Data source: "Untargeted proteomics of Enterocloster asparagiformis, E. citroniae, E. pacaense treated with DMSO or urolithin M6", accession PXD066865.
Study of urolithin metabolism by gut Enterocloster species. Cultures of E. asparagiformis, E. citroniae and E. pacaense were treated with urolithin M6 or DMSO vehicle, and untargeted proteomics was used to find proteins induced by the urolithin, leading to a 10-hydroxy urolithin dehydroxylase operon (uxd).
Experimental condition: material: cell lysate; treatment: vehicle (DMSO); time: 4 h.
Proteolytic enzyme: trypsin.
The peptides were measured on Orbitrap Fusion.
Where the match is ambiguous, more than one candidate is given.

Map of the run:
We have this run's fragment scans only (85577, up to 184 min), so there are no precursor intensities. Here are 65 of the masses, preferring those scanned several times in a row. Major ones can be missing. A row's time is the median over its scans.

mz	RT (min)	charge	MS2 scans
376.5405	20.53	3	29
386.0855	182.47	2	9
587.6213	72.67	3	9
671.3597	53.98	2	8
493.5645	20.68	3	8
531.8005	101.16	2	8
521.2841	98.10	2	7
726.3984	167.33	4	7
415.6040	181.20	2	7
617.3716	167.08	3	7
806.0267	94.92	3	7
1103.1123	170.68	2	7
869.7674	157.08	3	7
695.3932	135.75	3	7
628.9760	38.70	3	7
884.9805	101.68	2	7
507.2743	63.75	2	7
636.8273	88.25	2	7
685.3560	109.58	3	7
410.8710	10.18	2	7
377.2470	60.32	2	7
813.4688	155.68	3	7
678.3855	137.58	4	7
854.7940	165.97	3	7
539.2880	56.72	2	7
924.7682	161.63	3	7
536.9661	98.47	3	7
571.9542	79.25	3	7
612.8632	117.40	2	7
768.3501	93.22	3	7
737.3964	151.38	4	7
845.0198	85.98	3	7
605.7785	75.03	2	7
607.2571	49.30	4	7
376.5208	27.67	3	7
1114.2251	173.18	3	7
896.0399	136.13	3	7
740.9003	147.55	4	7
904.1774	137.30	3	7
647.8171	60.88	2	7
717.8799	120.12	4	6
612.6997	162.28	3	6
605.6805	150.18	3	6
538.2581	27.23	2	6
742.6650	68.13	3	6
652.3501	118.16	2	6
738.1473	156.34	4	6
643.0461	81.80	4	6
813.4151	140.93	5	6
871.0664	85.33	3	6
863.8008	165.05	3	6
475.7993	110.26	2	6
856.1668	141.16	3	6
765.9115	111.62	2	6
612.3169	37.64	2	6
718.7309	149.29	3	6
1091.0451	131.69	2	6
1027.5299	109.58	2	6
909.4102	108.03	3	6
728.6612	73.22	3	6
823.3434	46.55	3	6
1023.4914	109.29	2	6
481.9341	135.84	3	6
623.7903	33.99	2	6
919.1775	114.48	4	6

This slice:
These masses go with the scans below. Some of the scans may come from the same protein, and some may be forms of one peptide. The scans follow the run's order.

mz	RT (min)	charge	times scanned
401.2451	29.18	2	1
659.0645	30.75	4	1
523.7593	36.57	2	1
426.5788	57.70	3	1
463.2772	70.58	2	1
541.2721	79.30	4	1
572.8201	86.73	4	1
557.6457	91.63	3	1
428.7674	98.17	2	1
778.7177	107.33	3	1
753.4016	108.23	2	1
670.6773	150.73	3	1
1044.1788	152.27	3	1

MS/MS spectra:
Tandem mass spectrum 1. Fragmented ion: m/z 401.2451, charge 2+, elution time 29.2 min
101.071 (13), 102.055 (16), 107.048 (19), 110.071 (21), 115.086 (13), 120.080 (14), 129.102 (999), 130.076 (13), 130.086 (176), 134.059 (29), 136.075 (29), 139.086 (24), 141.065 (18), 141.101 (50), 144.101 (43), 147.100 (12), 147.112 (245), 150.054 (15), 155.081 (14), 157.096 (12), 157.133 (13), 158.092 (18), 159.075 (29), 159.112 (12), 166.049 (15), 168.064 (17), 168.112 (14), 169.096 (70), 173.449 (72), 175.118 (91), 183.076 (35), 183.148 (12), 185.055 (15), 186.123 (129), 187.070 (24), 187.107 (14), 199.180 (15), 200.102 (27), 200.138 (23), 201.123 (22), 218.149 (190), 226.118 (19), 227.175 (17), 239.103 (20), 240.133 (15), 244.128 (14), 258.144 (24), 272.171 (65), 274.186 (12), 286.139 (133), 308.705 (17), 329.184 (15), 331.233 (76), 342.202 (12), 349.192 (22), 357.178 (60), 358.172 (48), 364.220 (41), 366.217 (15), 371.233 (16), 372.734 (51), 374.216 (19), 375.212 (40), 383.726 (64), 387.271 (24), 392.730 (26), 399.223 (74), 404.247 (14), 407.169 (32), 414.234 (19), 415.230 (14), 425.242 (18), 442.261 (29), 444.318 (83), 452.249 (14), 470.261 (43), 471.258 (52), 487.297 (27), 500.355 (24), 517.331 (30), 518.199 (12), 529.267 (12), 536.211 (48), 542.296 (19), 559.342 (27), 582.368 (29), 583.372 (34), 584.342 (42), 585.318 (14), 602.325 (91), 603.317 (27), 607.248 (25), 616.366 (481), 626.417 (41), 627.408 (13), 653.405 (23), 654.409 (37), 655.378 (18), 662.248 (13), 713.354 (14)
Match: GKGDILAK 0.99
Assignments: y1 +K = 147.112, y2 +A = 218.149, y3 +L = 331.233, y4 +I = 444.318, y5 +D = 559.342, y6 +G = 616.366, y7²⁺ +K = 372.734, b2 +GK = 186.123, b4 +GD = 358.172, b5 +I = 471.258, b6 +L = 584.342, b7 +A = 655.378, y1-H2O = 129.102, y1-NH3 = 130.086, y2-H2O = 200.138, y2-NH3 = 201.123, y7-NH3²⁺ = 364.220, b2-H2O = 168.112, b2-NH3 = 169.096, b3-NH3 = 226.118, prec-NH3²⁺ = 392.730, internal-GDI = 286.139, internal-DIL = 342.202, internal-GDIL = 399.223, internal-KGDI = 414.234

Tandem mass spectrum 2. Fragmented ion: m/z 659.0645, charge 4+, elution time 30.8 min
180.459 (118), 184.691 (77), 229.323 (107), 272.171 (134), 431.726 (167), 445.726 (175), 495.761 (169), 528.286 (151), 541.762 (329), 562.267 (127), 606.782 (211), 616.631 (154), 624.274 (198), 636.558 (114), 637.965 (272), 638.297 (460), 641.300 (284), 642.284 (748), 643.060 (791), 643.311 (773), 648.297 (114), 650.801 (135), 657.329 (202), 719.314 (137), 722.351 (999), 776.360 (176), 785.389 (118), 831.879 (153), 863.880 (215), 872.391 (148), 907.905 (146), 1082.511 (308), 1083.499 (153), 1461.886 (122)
Match: TTERPHPAQEEM(ox)KPAEQEQQPR 0.90
Assignments: y2 +PR = 272.171, y4 +QQ = 528.286, y5 +E = 657.329, y6 +Q = 785.389, y9 +PAE = 1082.511, y9²⁺ = 541.762, y14²⁺ = 872.391, y15²⁺ +A = 907.905, y16³⁺ +P = 637.965, b6 = 722.351, b8²⁺ +PA = 445.726, b13²⁺ = 776.360, y14-NH3²⁺ = 863.880, prec-CH4SO⁴⁺ = 643.060, y16³⁺ iso1 = 638.297, prec-CH4SO⁴⁺ iso1 = 643.311

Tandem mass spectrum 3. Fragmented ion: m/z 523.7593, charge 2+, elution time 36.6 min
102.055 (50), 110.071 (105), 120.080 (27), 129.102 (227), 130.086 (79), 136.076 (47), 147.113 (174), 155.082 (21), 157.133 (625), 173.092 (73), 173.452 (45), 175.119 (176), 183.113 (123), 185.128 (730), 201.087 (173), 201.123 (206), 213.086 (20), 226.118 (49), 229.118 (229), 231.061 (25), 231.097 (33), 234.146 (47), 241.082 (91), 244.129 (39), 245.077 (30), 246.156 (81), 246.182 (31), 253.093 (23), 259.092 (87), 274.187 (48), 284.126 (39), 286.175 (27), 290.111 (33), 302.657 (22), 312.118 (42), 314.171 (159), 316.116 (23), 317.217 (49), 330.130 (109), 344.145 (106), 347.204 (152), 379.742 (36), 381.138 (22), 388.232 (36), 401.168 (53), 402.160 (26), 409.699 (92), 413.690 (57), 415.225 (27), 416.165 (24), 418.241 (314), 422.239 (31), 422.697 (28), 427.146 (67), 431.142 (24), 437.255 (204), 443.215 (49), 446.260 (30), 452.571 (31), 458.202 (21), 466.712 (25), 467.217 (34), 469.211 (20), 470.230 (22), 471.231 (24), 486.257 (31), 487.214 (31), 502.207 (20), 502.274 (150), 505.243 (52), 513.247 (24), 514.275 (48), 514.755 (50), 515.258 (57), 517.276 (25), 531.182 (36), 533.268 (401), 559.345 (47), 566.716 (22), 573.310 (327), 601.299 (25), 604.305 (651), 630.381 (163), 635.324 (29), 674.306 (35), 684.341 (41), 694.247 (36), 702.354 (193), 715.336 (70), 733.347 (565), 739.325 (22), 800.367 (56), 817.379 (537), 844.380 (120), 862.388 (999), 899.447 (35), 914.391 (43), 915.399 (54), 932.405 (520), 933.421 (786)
Match: IAEEADATAR 0.99
Assignments: y1 +R = 175.119, y2 +A = 246.156, y3 +T = 347.204, y4 +A = 418.241, y5 +D = 533.268, y6 +A = 604.305, y6²⁺ = 302.657, y7 +E = 733.347, y8 +E = 862.388, y9 +A = 933.421, y9²⁺ = 467.217, b2 +IA = 185.128, b3 +E = 314.171, b4 +E = 443.215, y5-H2O = 515.258, y7-H2O = 715.336, y8-H2O = 844.380, y8-H2O²⁺ = 422.697, a2 = 157.133, a3 = 286.175, prec-H2O²⁺ = 514.755, internal-AT-H2O = 155.082, internal-AT = 173.092, internal-AE = 201.087, internal-ATA-H2O = 226.118, internal-EE-CO = 231.097, internal-EE-H2O = 241.082, internal-ATA = 244.129, internal-EE = 259.092, internal-AEE-H2O = 312.118, internal-EAD = 316.116, internal-AEE = 330.130, internal-AEEA = 401.168, imm E = 102.055
Likely also present: IDDEANNVR, charge 2, m/z 523.25; its peaks: b2 = 229.118, y2 = 274.187, b3 = 344.145, y3 = 388.232, y4 = 502.274, y5 = 573.310, y6 = 702.354, y7 = 817.379, y8 = 932.405

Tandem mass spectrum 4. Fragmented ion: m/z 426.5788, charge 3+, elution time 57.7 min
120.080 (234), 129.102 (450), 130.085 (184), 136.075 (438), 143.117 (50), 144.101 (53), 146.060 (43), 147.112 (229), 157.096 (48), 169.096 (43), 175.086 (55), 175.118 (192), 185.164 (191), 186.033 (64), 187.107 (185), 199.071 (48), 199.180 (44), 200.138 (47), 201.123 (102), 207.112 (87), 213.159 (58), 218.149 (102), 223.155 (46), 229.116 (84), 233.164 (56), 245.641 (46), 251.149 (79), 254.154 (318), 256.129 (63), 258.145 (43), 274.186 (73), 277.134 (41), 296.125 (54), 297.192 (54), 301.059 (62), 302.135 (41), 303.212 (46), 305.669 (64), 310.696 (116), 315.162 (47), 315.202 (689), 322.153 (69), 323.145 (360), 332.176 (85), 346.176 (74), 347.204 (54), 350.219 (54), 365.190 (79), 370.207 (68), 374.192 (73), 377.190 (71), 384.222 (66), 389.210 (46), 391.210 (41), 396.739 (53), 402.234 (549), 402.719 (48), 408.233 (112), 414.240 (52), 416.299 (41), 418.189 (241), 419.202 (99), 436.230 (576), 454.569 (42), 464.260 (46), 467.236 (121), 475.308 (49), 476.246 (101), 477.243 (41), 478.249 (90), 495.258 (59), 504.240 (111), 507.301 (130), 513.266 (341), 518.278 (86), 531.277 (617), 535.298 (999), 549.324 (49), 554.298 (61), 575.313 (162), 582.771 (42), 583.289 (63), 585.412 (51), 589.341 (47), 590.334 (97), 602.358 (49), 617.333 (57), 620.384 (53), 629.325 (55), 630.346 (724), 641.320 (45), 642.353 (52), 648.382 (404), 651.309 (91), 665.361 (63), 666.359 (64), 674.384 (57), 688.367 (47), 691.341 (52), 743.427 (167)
Match: ANHLVIVESPAK 0.99
Assignments: y1 +K = 147.112, y2 +A = 218.149, y3 +P = 315.202, y4 +S = 402.234, y5 +E = 531.277, y6 +V = 630.346, y7 +I = 743.427, b3 +ANH = 323.145, b4 +L = 436.230, b5 +V = 535.298, b6 +I = 648.382, y1-H2O = 129.102, y1-NH3 = 130.085, y2-H2O = 200.138, y2-NH3 = 201.123, y3-H2O = 297.192, y4-H2O = 384.222, y5-H2O = 513.266, b4-NH3 = 419.202, a4 = 408.233, a5 = 507.301, a6 = 620.384, internal-PA = 169.096, internal-LV-CO = 185.164, internal-LV = 213.159, internal-HL-CO = 223.155, internal-VE = 229.116, internal-HL = 251.149, internal-SPA = 256.129, internal-HLV = 350.219, internal-NHL = 365.190, internal-NHLV = 464.260

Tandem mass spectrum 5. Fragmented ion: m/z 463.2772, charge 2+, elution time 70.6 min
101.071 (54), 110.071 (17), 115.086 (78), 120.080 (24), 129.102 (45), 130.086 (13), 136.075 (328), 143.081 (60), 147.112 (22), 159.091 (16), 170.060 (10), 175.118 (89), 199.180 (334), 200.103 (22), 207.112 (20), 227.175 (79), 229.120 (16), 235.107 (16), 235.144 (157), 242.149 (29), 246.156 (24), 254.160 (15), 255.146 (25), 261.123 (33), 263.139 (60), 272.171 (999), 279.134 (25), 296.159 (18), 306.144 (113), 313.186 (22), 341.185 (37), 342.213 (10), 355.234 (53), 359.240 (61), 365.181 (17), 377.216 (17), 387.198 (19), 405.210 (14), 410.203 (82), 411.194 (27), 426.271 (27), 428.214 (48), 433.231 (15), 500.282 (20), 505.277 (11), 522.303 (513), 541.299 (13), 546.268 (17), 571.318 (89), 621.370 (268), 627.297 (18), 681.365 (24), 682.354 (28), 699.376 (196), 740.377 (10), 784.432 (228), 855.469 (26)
Match: LIQALDPR 0.99
Assignments: y1 +R = 175.118, y2 +P = 272.171, y3 +D = 387.198, y4 +L = 500.282, y5 +A = 571.318, y6 +Q = 699.376, b2 +LI = 227.175, b3 +Q = 355.234, b4 +A = 426.271, y2-H2O = 254.160, y2-NH3 = 255.146, y6-H2O = 681.365, y6-NH3 = 682.354, y6-H2O²⁺ = 341.185, a2 = 199.180, internal-QA = 200.103, internal-IQ = 242.149, internal-IQA = 313.186, internal-QALD = 428.214, imm Q = 101.071
Likely also present: AAYVYLAR, charge 2, m/z 463.76; its peaks: b2 = 143.081, y2 = 246.156, b3 = 306.144, y3 = 359.240, b4 = 405.210, y4 = 522.303, y5 = 621.370, y6 = 784.432, y7 = 855.469

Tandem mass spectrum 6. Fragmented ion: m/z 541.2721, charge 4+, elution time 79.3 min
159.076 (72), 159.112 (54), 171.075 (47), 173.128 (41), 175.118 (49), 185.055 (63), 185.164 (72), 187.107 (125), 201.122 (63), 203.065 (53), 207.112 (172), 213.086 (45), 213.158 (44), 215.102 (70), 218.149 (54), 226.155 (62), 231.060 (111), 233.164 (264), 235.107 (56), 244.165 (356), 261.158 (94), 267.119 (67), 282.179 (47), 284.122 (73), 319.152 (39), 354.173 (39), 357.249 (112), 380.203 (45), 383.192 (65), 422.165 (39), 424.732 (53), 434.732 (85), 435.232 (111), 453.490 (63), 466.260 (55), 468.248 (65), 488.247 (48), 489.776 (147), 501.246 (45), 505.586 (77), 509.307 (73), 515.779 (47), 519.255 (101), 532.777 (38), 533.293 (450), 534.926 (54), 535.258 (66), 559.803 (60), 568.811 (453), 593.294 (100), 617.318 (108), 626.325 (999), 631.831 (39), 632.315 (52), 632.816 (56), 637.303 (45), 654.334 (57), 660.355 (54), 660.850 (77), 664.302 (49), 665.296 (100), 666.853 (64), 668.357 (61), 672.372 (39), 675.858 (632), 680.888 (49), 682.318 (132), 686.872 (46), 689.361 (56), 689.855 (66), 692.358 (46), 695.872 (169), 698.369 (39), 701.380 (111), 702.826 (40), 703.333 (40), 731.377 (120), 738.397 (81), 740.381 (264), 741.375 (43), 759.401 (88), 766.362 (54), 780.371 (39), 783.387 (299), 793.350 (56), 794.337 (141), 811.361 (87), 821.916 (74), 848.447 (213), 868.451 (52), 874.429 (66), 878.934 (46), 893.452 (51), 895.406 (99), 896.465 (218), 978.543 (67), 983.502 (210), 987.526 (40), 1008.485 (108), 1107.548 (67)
Match: FLGSNYEVDASGGHVRDLPK at M+1 0.99
Assignments: y2 +PK = 244.165, y3 +L = 357.249, y9 = 978.543, y9²⁺ = 489.776, y10²⁺ +S = 533.293, y11²⁺ +A = 568.811, y12²⁺ +D = 626.325, y13²⁺ +V = 675.858, y14²⁺ +E = 740.381, y15²⁺ +Y = 821.916, y16²⁺ +N = 878.934, b2 +FL = 261.158, b5 +GSN = 519.255, b6 +Y = 682.318, b7 +E = 811.361, y2-H2O = 226.155, y11-H2O²⁺ = 559.803, y12-H2O²⁺ = 617.318, y13-H2O²⁺ = 666.853, y14-H2O²⁺ = 731.377, b5-H2O = 501.246, b6-H2O = 664.302, b6-NH3 = 665.296, b7-H2O = 793.350, b7-NH3 = 794.337, a2 = 233.164, internal-AS = 159.076, internal-VD-CO = 187.107, internal-VD = 215.102, internal-GSNY = 422.165

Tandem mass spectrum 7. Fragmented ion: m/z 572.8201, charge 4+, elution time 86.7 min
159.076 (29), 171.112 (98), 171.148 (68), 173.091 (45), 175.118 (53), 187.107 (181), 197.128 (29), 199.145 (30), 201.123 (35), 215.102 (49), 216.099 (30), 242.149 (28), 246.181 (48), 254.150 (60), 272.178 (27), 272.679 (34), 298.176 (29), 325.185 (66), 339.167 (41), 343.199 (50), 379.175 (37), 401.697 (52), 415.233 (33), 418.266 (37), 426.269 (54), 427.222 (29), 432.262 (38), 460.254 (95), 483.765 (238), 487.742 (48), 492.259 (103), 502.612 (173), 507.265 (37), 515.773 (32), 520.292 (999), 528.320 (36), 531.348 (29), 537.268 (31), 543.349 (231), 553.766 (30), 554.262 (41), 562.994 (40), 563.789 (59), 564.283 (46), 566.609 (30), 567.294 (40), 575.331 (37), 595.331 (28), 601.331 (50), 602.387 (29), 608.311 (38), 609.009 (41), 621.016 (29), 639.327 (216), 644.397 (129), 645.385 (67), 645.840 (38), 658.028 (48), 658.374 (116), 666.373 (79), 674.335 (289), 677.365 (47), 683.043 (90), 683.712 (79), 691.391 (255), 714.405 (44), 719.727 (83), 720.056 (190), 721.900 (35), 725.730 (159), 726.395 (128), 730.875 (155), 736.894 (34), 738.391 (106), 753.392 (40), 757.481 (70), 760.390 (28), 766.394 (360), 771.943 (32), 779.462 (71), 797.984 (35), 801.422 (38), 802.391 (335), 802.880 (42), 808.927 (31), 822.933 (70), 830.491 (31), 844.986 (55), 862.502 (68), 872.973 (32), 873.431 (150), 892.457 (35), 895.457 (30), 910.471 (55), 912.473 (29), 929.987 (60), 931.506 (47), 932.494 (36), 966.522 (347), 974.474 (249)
Match: IQDAHEAIRPTDIALTPTVVK 0.99
Assignments: y2 +VK = 246.181, y5 +PTV = 543.349, y5²⁺ = 272.178, y6 +T = 644.397, y7 +L = 757.481, y15²⁺ = 797.984, y16²⁺ +E = 862.502, y16³⁺ = 575.331, y17³⁺ +H = 621.016, y19³⁺ +DA = 683.043, y20³⁺ +Q = 725.730, b2 +IQ = 242.149, b12²⁺ = 674.335, b13²⁺ +I = 730.875, b14²⁺ +A = 766.394, b15²⁺ +L = 822.933, b3-H2O = 339.167, b11-NH3²⁺ = 608.311, internal-PTV = 298.176

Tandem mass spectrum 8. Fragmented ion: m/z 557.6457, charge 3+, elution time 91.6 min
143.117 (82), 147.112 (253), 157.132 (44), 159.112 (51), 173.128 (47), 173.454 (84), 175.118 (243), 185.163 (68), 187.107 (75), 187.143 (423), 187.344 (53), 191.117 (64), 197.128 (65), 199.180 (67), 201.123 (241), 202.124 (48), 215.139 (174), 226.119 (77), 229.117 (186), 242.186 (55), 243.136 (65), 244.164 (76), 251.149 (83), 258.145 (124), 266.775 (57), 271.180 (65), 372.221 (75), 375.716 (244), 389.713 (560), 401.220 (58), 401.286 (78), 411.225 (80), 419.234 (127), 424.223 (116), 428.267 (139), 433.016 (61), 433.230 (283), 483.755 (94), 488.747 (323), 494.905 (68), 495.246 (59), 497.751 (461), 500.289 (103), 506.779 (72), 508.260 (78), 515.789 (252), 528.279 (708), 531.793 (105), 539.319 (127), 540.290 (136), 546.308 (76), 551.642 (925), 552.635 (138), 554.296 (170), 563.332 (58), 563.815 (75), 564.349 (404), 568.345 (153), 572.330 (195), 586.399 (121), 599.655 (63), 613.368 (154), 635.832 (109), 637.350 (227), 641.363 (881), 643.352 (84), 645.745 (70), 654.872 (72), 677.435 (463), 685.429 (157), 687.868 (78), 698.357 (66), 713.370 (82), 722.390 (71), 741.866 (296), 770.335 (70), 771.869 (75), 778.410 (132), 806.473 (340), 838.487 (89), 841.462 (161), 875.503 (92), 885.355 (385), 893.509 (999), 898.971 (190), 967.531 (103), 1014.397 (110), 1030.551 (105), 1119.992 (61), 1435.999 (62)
Match: RLEELHSEIYLLR 0.99
Assignments: y1 +R = 175.118, y3 +LL = 401.286, y4 +Y = 564.349, y5 +I = 677.435, y6 +E = 806.473, y7 +S = 893.509, y8²⁺ +H = 515.789, y9²⁺ +L = 572.330, b4 = 528.279, b5 +L = 641.363, b6 +H = 778.410, b6²⁺ = 389.713, b7²⁺ +S = 433.230, b8²⁺ +E = 497.751, b9²⁺ +I = 554.296, b10²⁺ +Y = 635.832, y2-NH3 = 271.180, y7-H2O = 875.503, y8-H2O²⁺ = 506.779, y9-H2O²⁺ = 563.332, y9-NH3²⁺ = 563.815, b3-H2O²⁺ = 191.117, b7-H2O²⁺ = 424.223, b8-H2O²⁺ = 488.747, a5 = 613.368, prec-H2O³⁺ = 551.642, internal-LE-CO = 215.139, internal-LE = 243.136, internal-LH = 251.149

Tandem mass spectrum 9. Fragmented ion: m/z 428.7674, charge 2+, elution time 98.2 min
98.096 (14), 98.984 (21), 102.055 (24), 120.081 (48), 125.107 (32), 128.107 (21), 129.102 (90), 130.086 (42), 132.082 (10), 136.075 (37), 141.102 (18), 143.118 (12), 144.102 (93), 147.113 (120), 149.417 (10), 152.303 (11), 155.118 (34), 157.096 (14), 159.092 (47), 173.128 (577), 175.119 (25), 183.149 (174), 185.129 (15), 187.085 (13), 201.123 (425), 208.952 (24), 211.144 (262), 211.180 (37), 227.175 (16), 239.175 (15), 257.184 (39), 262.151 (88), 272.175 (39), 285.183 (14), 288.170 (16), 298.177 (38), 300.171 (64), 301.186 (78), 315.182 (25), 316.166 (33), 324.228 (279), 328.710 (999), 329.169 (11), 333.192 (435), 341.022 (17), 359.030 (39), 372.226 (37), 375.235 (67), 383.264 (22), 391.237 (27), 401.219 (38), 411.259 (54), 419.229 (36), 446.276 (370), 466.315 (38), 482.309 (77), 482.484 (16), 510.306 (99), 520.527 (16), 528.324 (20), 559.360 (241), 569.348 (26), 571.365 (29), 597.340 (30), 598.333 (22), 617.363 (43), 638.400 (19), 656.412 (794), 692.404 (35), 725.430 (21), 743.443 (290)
Match: ISPLLWK 0.99
Assignments: y1 +K = 147.113, y2 +W = 333.192, y3 +L = 446.276, y4 +L = 559.360, y5 +P = 656.412, y5²⁺ = 328.710, y6 +S = 743.443, y6²⁺ = 372.226, b2 +IS = 201.123, b3 +P = 298.177, b4 +L = 411.259, y1-H2O = 129.102, y1-NH3 = 130.086, y2-H2O = 315.182, y2-NH3 = 316.166, y6-H2O = 725.430, a2 = 173.128, a4 = 383.264, internal-PL-CO = 183.149, internal-PL = 211.144, internal-LL = 227.175, internal-LW-CO = 272.175, internal-LW = 300.171, internal-PLL = 324.228, internal-PLLW = 510.306, imm W = 159.092

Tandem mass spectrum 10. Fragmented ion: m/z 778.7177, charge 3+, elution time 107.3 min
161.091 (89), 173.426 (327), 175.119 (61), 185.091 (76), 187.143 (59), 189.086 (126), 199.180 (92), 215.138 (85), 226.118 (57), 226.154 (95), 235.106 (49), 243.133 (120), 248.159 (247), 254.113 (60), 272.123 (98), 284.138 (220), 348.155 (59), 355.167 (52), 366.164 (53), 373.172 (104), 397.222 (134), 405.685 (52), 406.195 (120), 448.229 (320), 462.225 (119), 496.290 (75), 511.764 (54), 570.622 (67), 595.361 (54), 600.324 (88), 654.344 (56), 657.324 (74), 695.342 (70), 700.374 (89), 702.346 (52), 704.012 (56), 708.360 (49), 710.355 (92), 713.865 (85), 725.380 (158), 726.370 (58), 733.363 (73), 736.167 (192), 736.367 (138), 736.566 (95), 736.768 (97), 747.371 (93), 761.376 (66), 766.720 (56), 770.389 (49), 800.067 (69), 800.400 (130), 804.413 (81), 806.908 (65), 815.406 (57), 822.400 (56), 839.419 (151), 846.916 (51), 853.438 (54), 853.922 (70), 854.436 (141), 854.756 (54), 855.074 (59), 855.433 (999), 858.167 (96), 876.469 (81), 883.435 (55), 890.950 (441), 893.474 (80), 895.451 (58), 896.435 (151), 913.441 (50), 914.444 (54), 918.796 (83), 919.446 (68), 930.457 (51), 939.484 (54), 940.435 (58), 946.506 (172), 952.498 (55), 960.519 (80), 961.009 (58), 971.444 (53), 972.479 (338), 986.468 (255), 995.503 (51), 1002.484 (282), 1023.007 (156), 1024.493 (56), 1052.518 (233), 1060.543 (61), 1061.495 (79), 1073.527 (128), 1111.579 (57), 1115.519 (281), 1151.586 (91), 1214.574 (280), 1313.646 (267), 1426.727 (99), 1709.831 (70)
Match: TSTTYAPWIVVEGNDKYYAR 0.99
Assignments: y1 +R = 175.119, y5 = 700.374, y6 +D = 815.406, y8 +GN = 986.468, y9 +E = 1115.519, y10 +V = 1214.574, y11 +V = 1313.646, y11²⁺ = 657.324, y12 +I = 1426.727, y12²⁺ = 713.865, y13²⁺ +W = 806.908, y14²⁺ +P = 855.433, y15²⁺ +A = 890.950, y16²⁺ +Y = 972.479, y17²⁺ +T = 1023.007, y18²⁺ +T = 1073.527, b2 +TS = 189.086, y14-NH3²⁺ = 846.916, b3-H2O = 272.123, b4-H2O = 373.172, a2 = 161.091, internal-TTY-H2O = 348.155, internal-TTY = 366.164, internal-PWI = 397.222, internal-PWIV = 496.290, internal-PWIVV = 595.361

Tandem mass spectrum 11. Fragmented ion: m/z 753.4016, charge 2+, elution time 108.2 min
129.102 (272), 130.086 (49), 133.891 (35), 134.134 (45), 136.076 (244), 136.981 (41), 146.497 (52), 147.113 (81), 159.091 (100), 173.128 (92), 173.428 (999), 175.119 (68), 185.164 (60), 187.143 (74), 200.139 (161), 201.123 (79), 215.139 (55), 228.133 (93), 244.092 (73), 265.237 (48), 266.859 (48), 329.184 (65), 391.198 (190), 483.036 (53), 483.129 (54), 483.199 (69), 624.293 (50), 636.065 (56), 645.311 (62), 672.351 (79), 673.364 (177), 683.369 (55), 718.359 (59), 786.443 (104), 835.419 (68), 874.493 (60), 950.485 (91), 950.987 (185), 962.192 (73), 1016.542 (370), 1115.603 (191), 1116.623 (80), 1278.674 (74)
Match: NLYVTEIGEVVNR 0.99
Assignments: y1 +R = 175.119, y6 = 673.364, y7 +I = 786.443, y9 +TE = 1016.542, y10 +V = 1115.603, y11 +Y = 1278.674, b2 +NL = 228.133, b3 +Y = 391.198, a2 = 200.139, imm Y = 136.076

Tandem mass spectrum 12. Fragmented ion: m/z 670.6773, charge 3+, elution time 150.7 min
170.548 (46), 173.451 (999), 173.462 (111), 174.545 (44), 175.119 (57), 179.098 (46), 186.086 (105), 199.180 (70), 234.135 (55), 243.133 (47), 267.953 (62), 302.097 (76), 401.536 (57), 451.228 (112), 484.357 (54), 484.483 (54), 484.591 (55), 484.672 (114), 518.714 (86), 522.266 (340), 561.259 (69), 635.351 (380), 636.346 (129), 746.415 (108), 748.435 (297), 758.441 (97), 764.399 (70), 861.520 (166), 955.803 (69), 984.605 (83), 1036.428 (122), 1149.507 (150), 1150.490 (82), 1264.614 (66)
Match: N(deam)GEYQEAKDILLLAFER 0.95
Assignments: y1 +R = 175.119, y3 +FE = 451.228, y4 +A = 522.266, y5 +L = 635.351, y6 +L = 748.435, y7 +L = 861.520, b3 +N(deam)GE = 302.097, b9 = 1036.428, b9²⁺ = 518.714, b10 +I = 1149.507

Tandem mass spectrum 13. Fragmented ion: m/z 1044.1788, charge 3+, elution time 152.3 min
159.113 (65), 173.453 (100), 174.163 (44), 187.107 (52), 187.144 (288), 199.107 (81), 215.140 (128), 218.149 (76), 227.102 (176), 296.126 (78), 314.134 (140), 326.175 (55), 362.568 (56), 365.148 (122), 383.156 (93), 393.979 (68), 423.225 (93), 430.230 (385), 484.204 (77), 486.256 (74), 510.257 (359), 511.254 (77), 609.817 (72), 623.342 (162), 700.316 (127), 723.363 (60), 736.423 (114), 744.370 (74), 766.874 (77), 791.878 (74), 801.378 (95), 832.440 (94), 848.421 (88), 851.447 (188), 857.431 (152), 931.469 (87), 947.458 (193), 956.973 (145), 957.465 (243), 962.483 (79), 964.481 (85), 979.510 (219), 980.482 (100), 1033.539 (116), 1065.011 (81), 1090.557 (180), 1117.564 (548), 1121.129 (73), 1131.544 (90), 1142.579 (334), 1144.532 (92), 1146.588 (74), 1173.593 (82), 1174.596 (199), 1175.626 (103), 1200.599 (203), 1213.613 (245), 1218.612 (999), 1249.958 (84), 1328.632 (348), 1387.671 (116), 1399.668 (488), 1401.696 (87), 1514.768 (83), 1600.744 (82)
Match: SVQVDRFDGLTPESSLADAYQDILSFEK 0.99
Assignments: y3 +FEK = 423.225, y4 +S = 510.257, y5 +L = 623.342, y6 +I = 736.423, y7 +D = 851.447, y8 +Q = 979.510, y9 +Y = 1142.579, y10 +A = 1213.613, y11 +D = 1328.632, y12 +A = 1399.668, y17²⁺ = 956.973, b2 +SV = 187.107, b7 = 832.440, b8 +D = 947.458, b10 +GL = 1117.564, b11 +T = 1218.612, b11²⁺ = 609.817, y8-NH3 = 962.483, y14-NH3²⁺ = 791.878, b5-H2O = 511.254, b11-H2O = 1200.599, b15-H2O = 1600.744, b15-NH3²⁺ = 801.378, b16-H2O²⁺ = 857.431, b21-H2O²⁺ = 1131.544, a2 = 159.113, internal-LT-CO = 187.144, internal-TP = 199.107, internal-LT = 215.140, internal-PE = 227.102, internal-PES-H2O = 296.126, internal-PES = 314.134

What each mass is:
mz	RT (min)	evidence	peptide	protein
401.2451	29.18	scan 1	GKGDILAK	topA
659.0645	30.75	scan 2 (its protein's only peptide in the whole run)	TTERPHPAQEEM(ox)KPAEQEQQPR	Tetratricopeptide repeat protein (A0ABV1DEF0) (rests on one peptide)
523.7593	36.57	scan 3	IAEEADATAR	topA
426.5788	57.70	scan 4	ANHLVIVESPAK	topA
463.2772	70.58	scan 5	LIQALDPR	pap
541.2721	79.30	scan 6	FLGSNYEVDASGGHVRDLPK at M+1	topA
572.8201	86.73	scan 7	IQDAHEAIRPTDIALTPTVVK	topA
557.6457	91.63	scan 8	RLEELHSEIYLLR	pap
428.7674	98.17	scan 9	ISPLLWK	topA
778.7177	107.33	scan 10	TSTTYAPWIVVEGNDKYYAR	pap
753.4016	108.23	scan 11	NLYVTEIGEVVNR	topA
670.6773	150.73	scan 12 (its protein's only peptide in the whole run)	N(deam)GEYQEAKDILLLAFER	Tetratricopeptide repeat protein (A0ABV1DEF0) (rests on one peptide)
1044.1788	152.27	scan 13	SVQVDRFDGLTPESSLADAYQDILSFEK	pap

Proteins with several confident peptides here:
- Scans 1, 3, 4, 6, 7, 9 and 11: 7 peptides of DNA topoisomerase 1 (topA, C0D9F9, [Clostridium] asparagiforme). These scans cover residues 8-19, 26-45, 65-72, 159-165, 320-329, 354-374 and 511-523 of its 705 residues.
- Scans 2 and 12: 2 peptides of Tetratricopeptide repeat protein (WMQ36_24590, A0ABV1DEF0, Enterocloster hominis). These scans cover residues 53-69 and 725-746 of its 916 residues.
- Scans 5, 8, 10 and 13: 4 peptides of Polyphosphate:AMP phosphotransferase (pap, C0D1C9, [Clostridium] asparagiforme). These scans cover residues 60-67, 110-137, 285-297 and 459-478 of its 501 residues.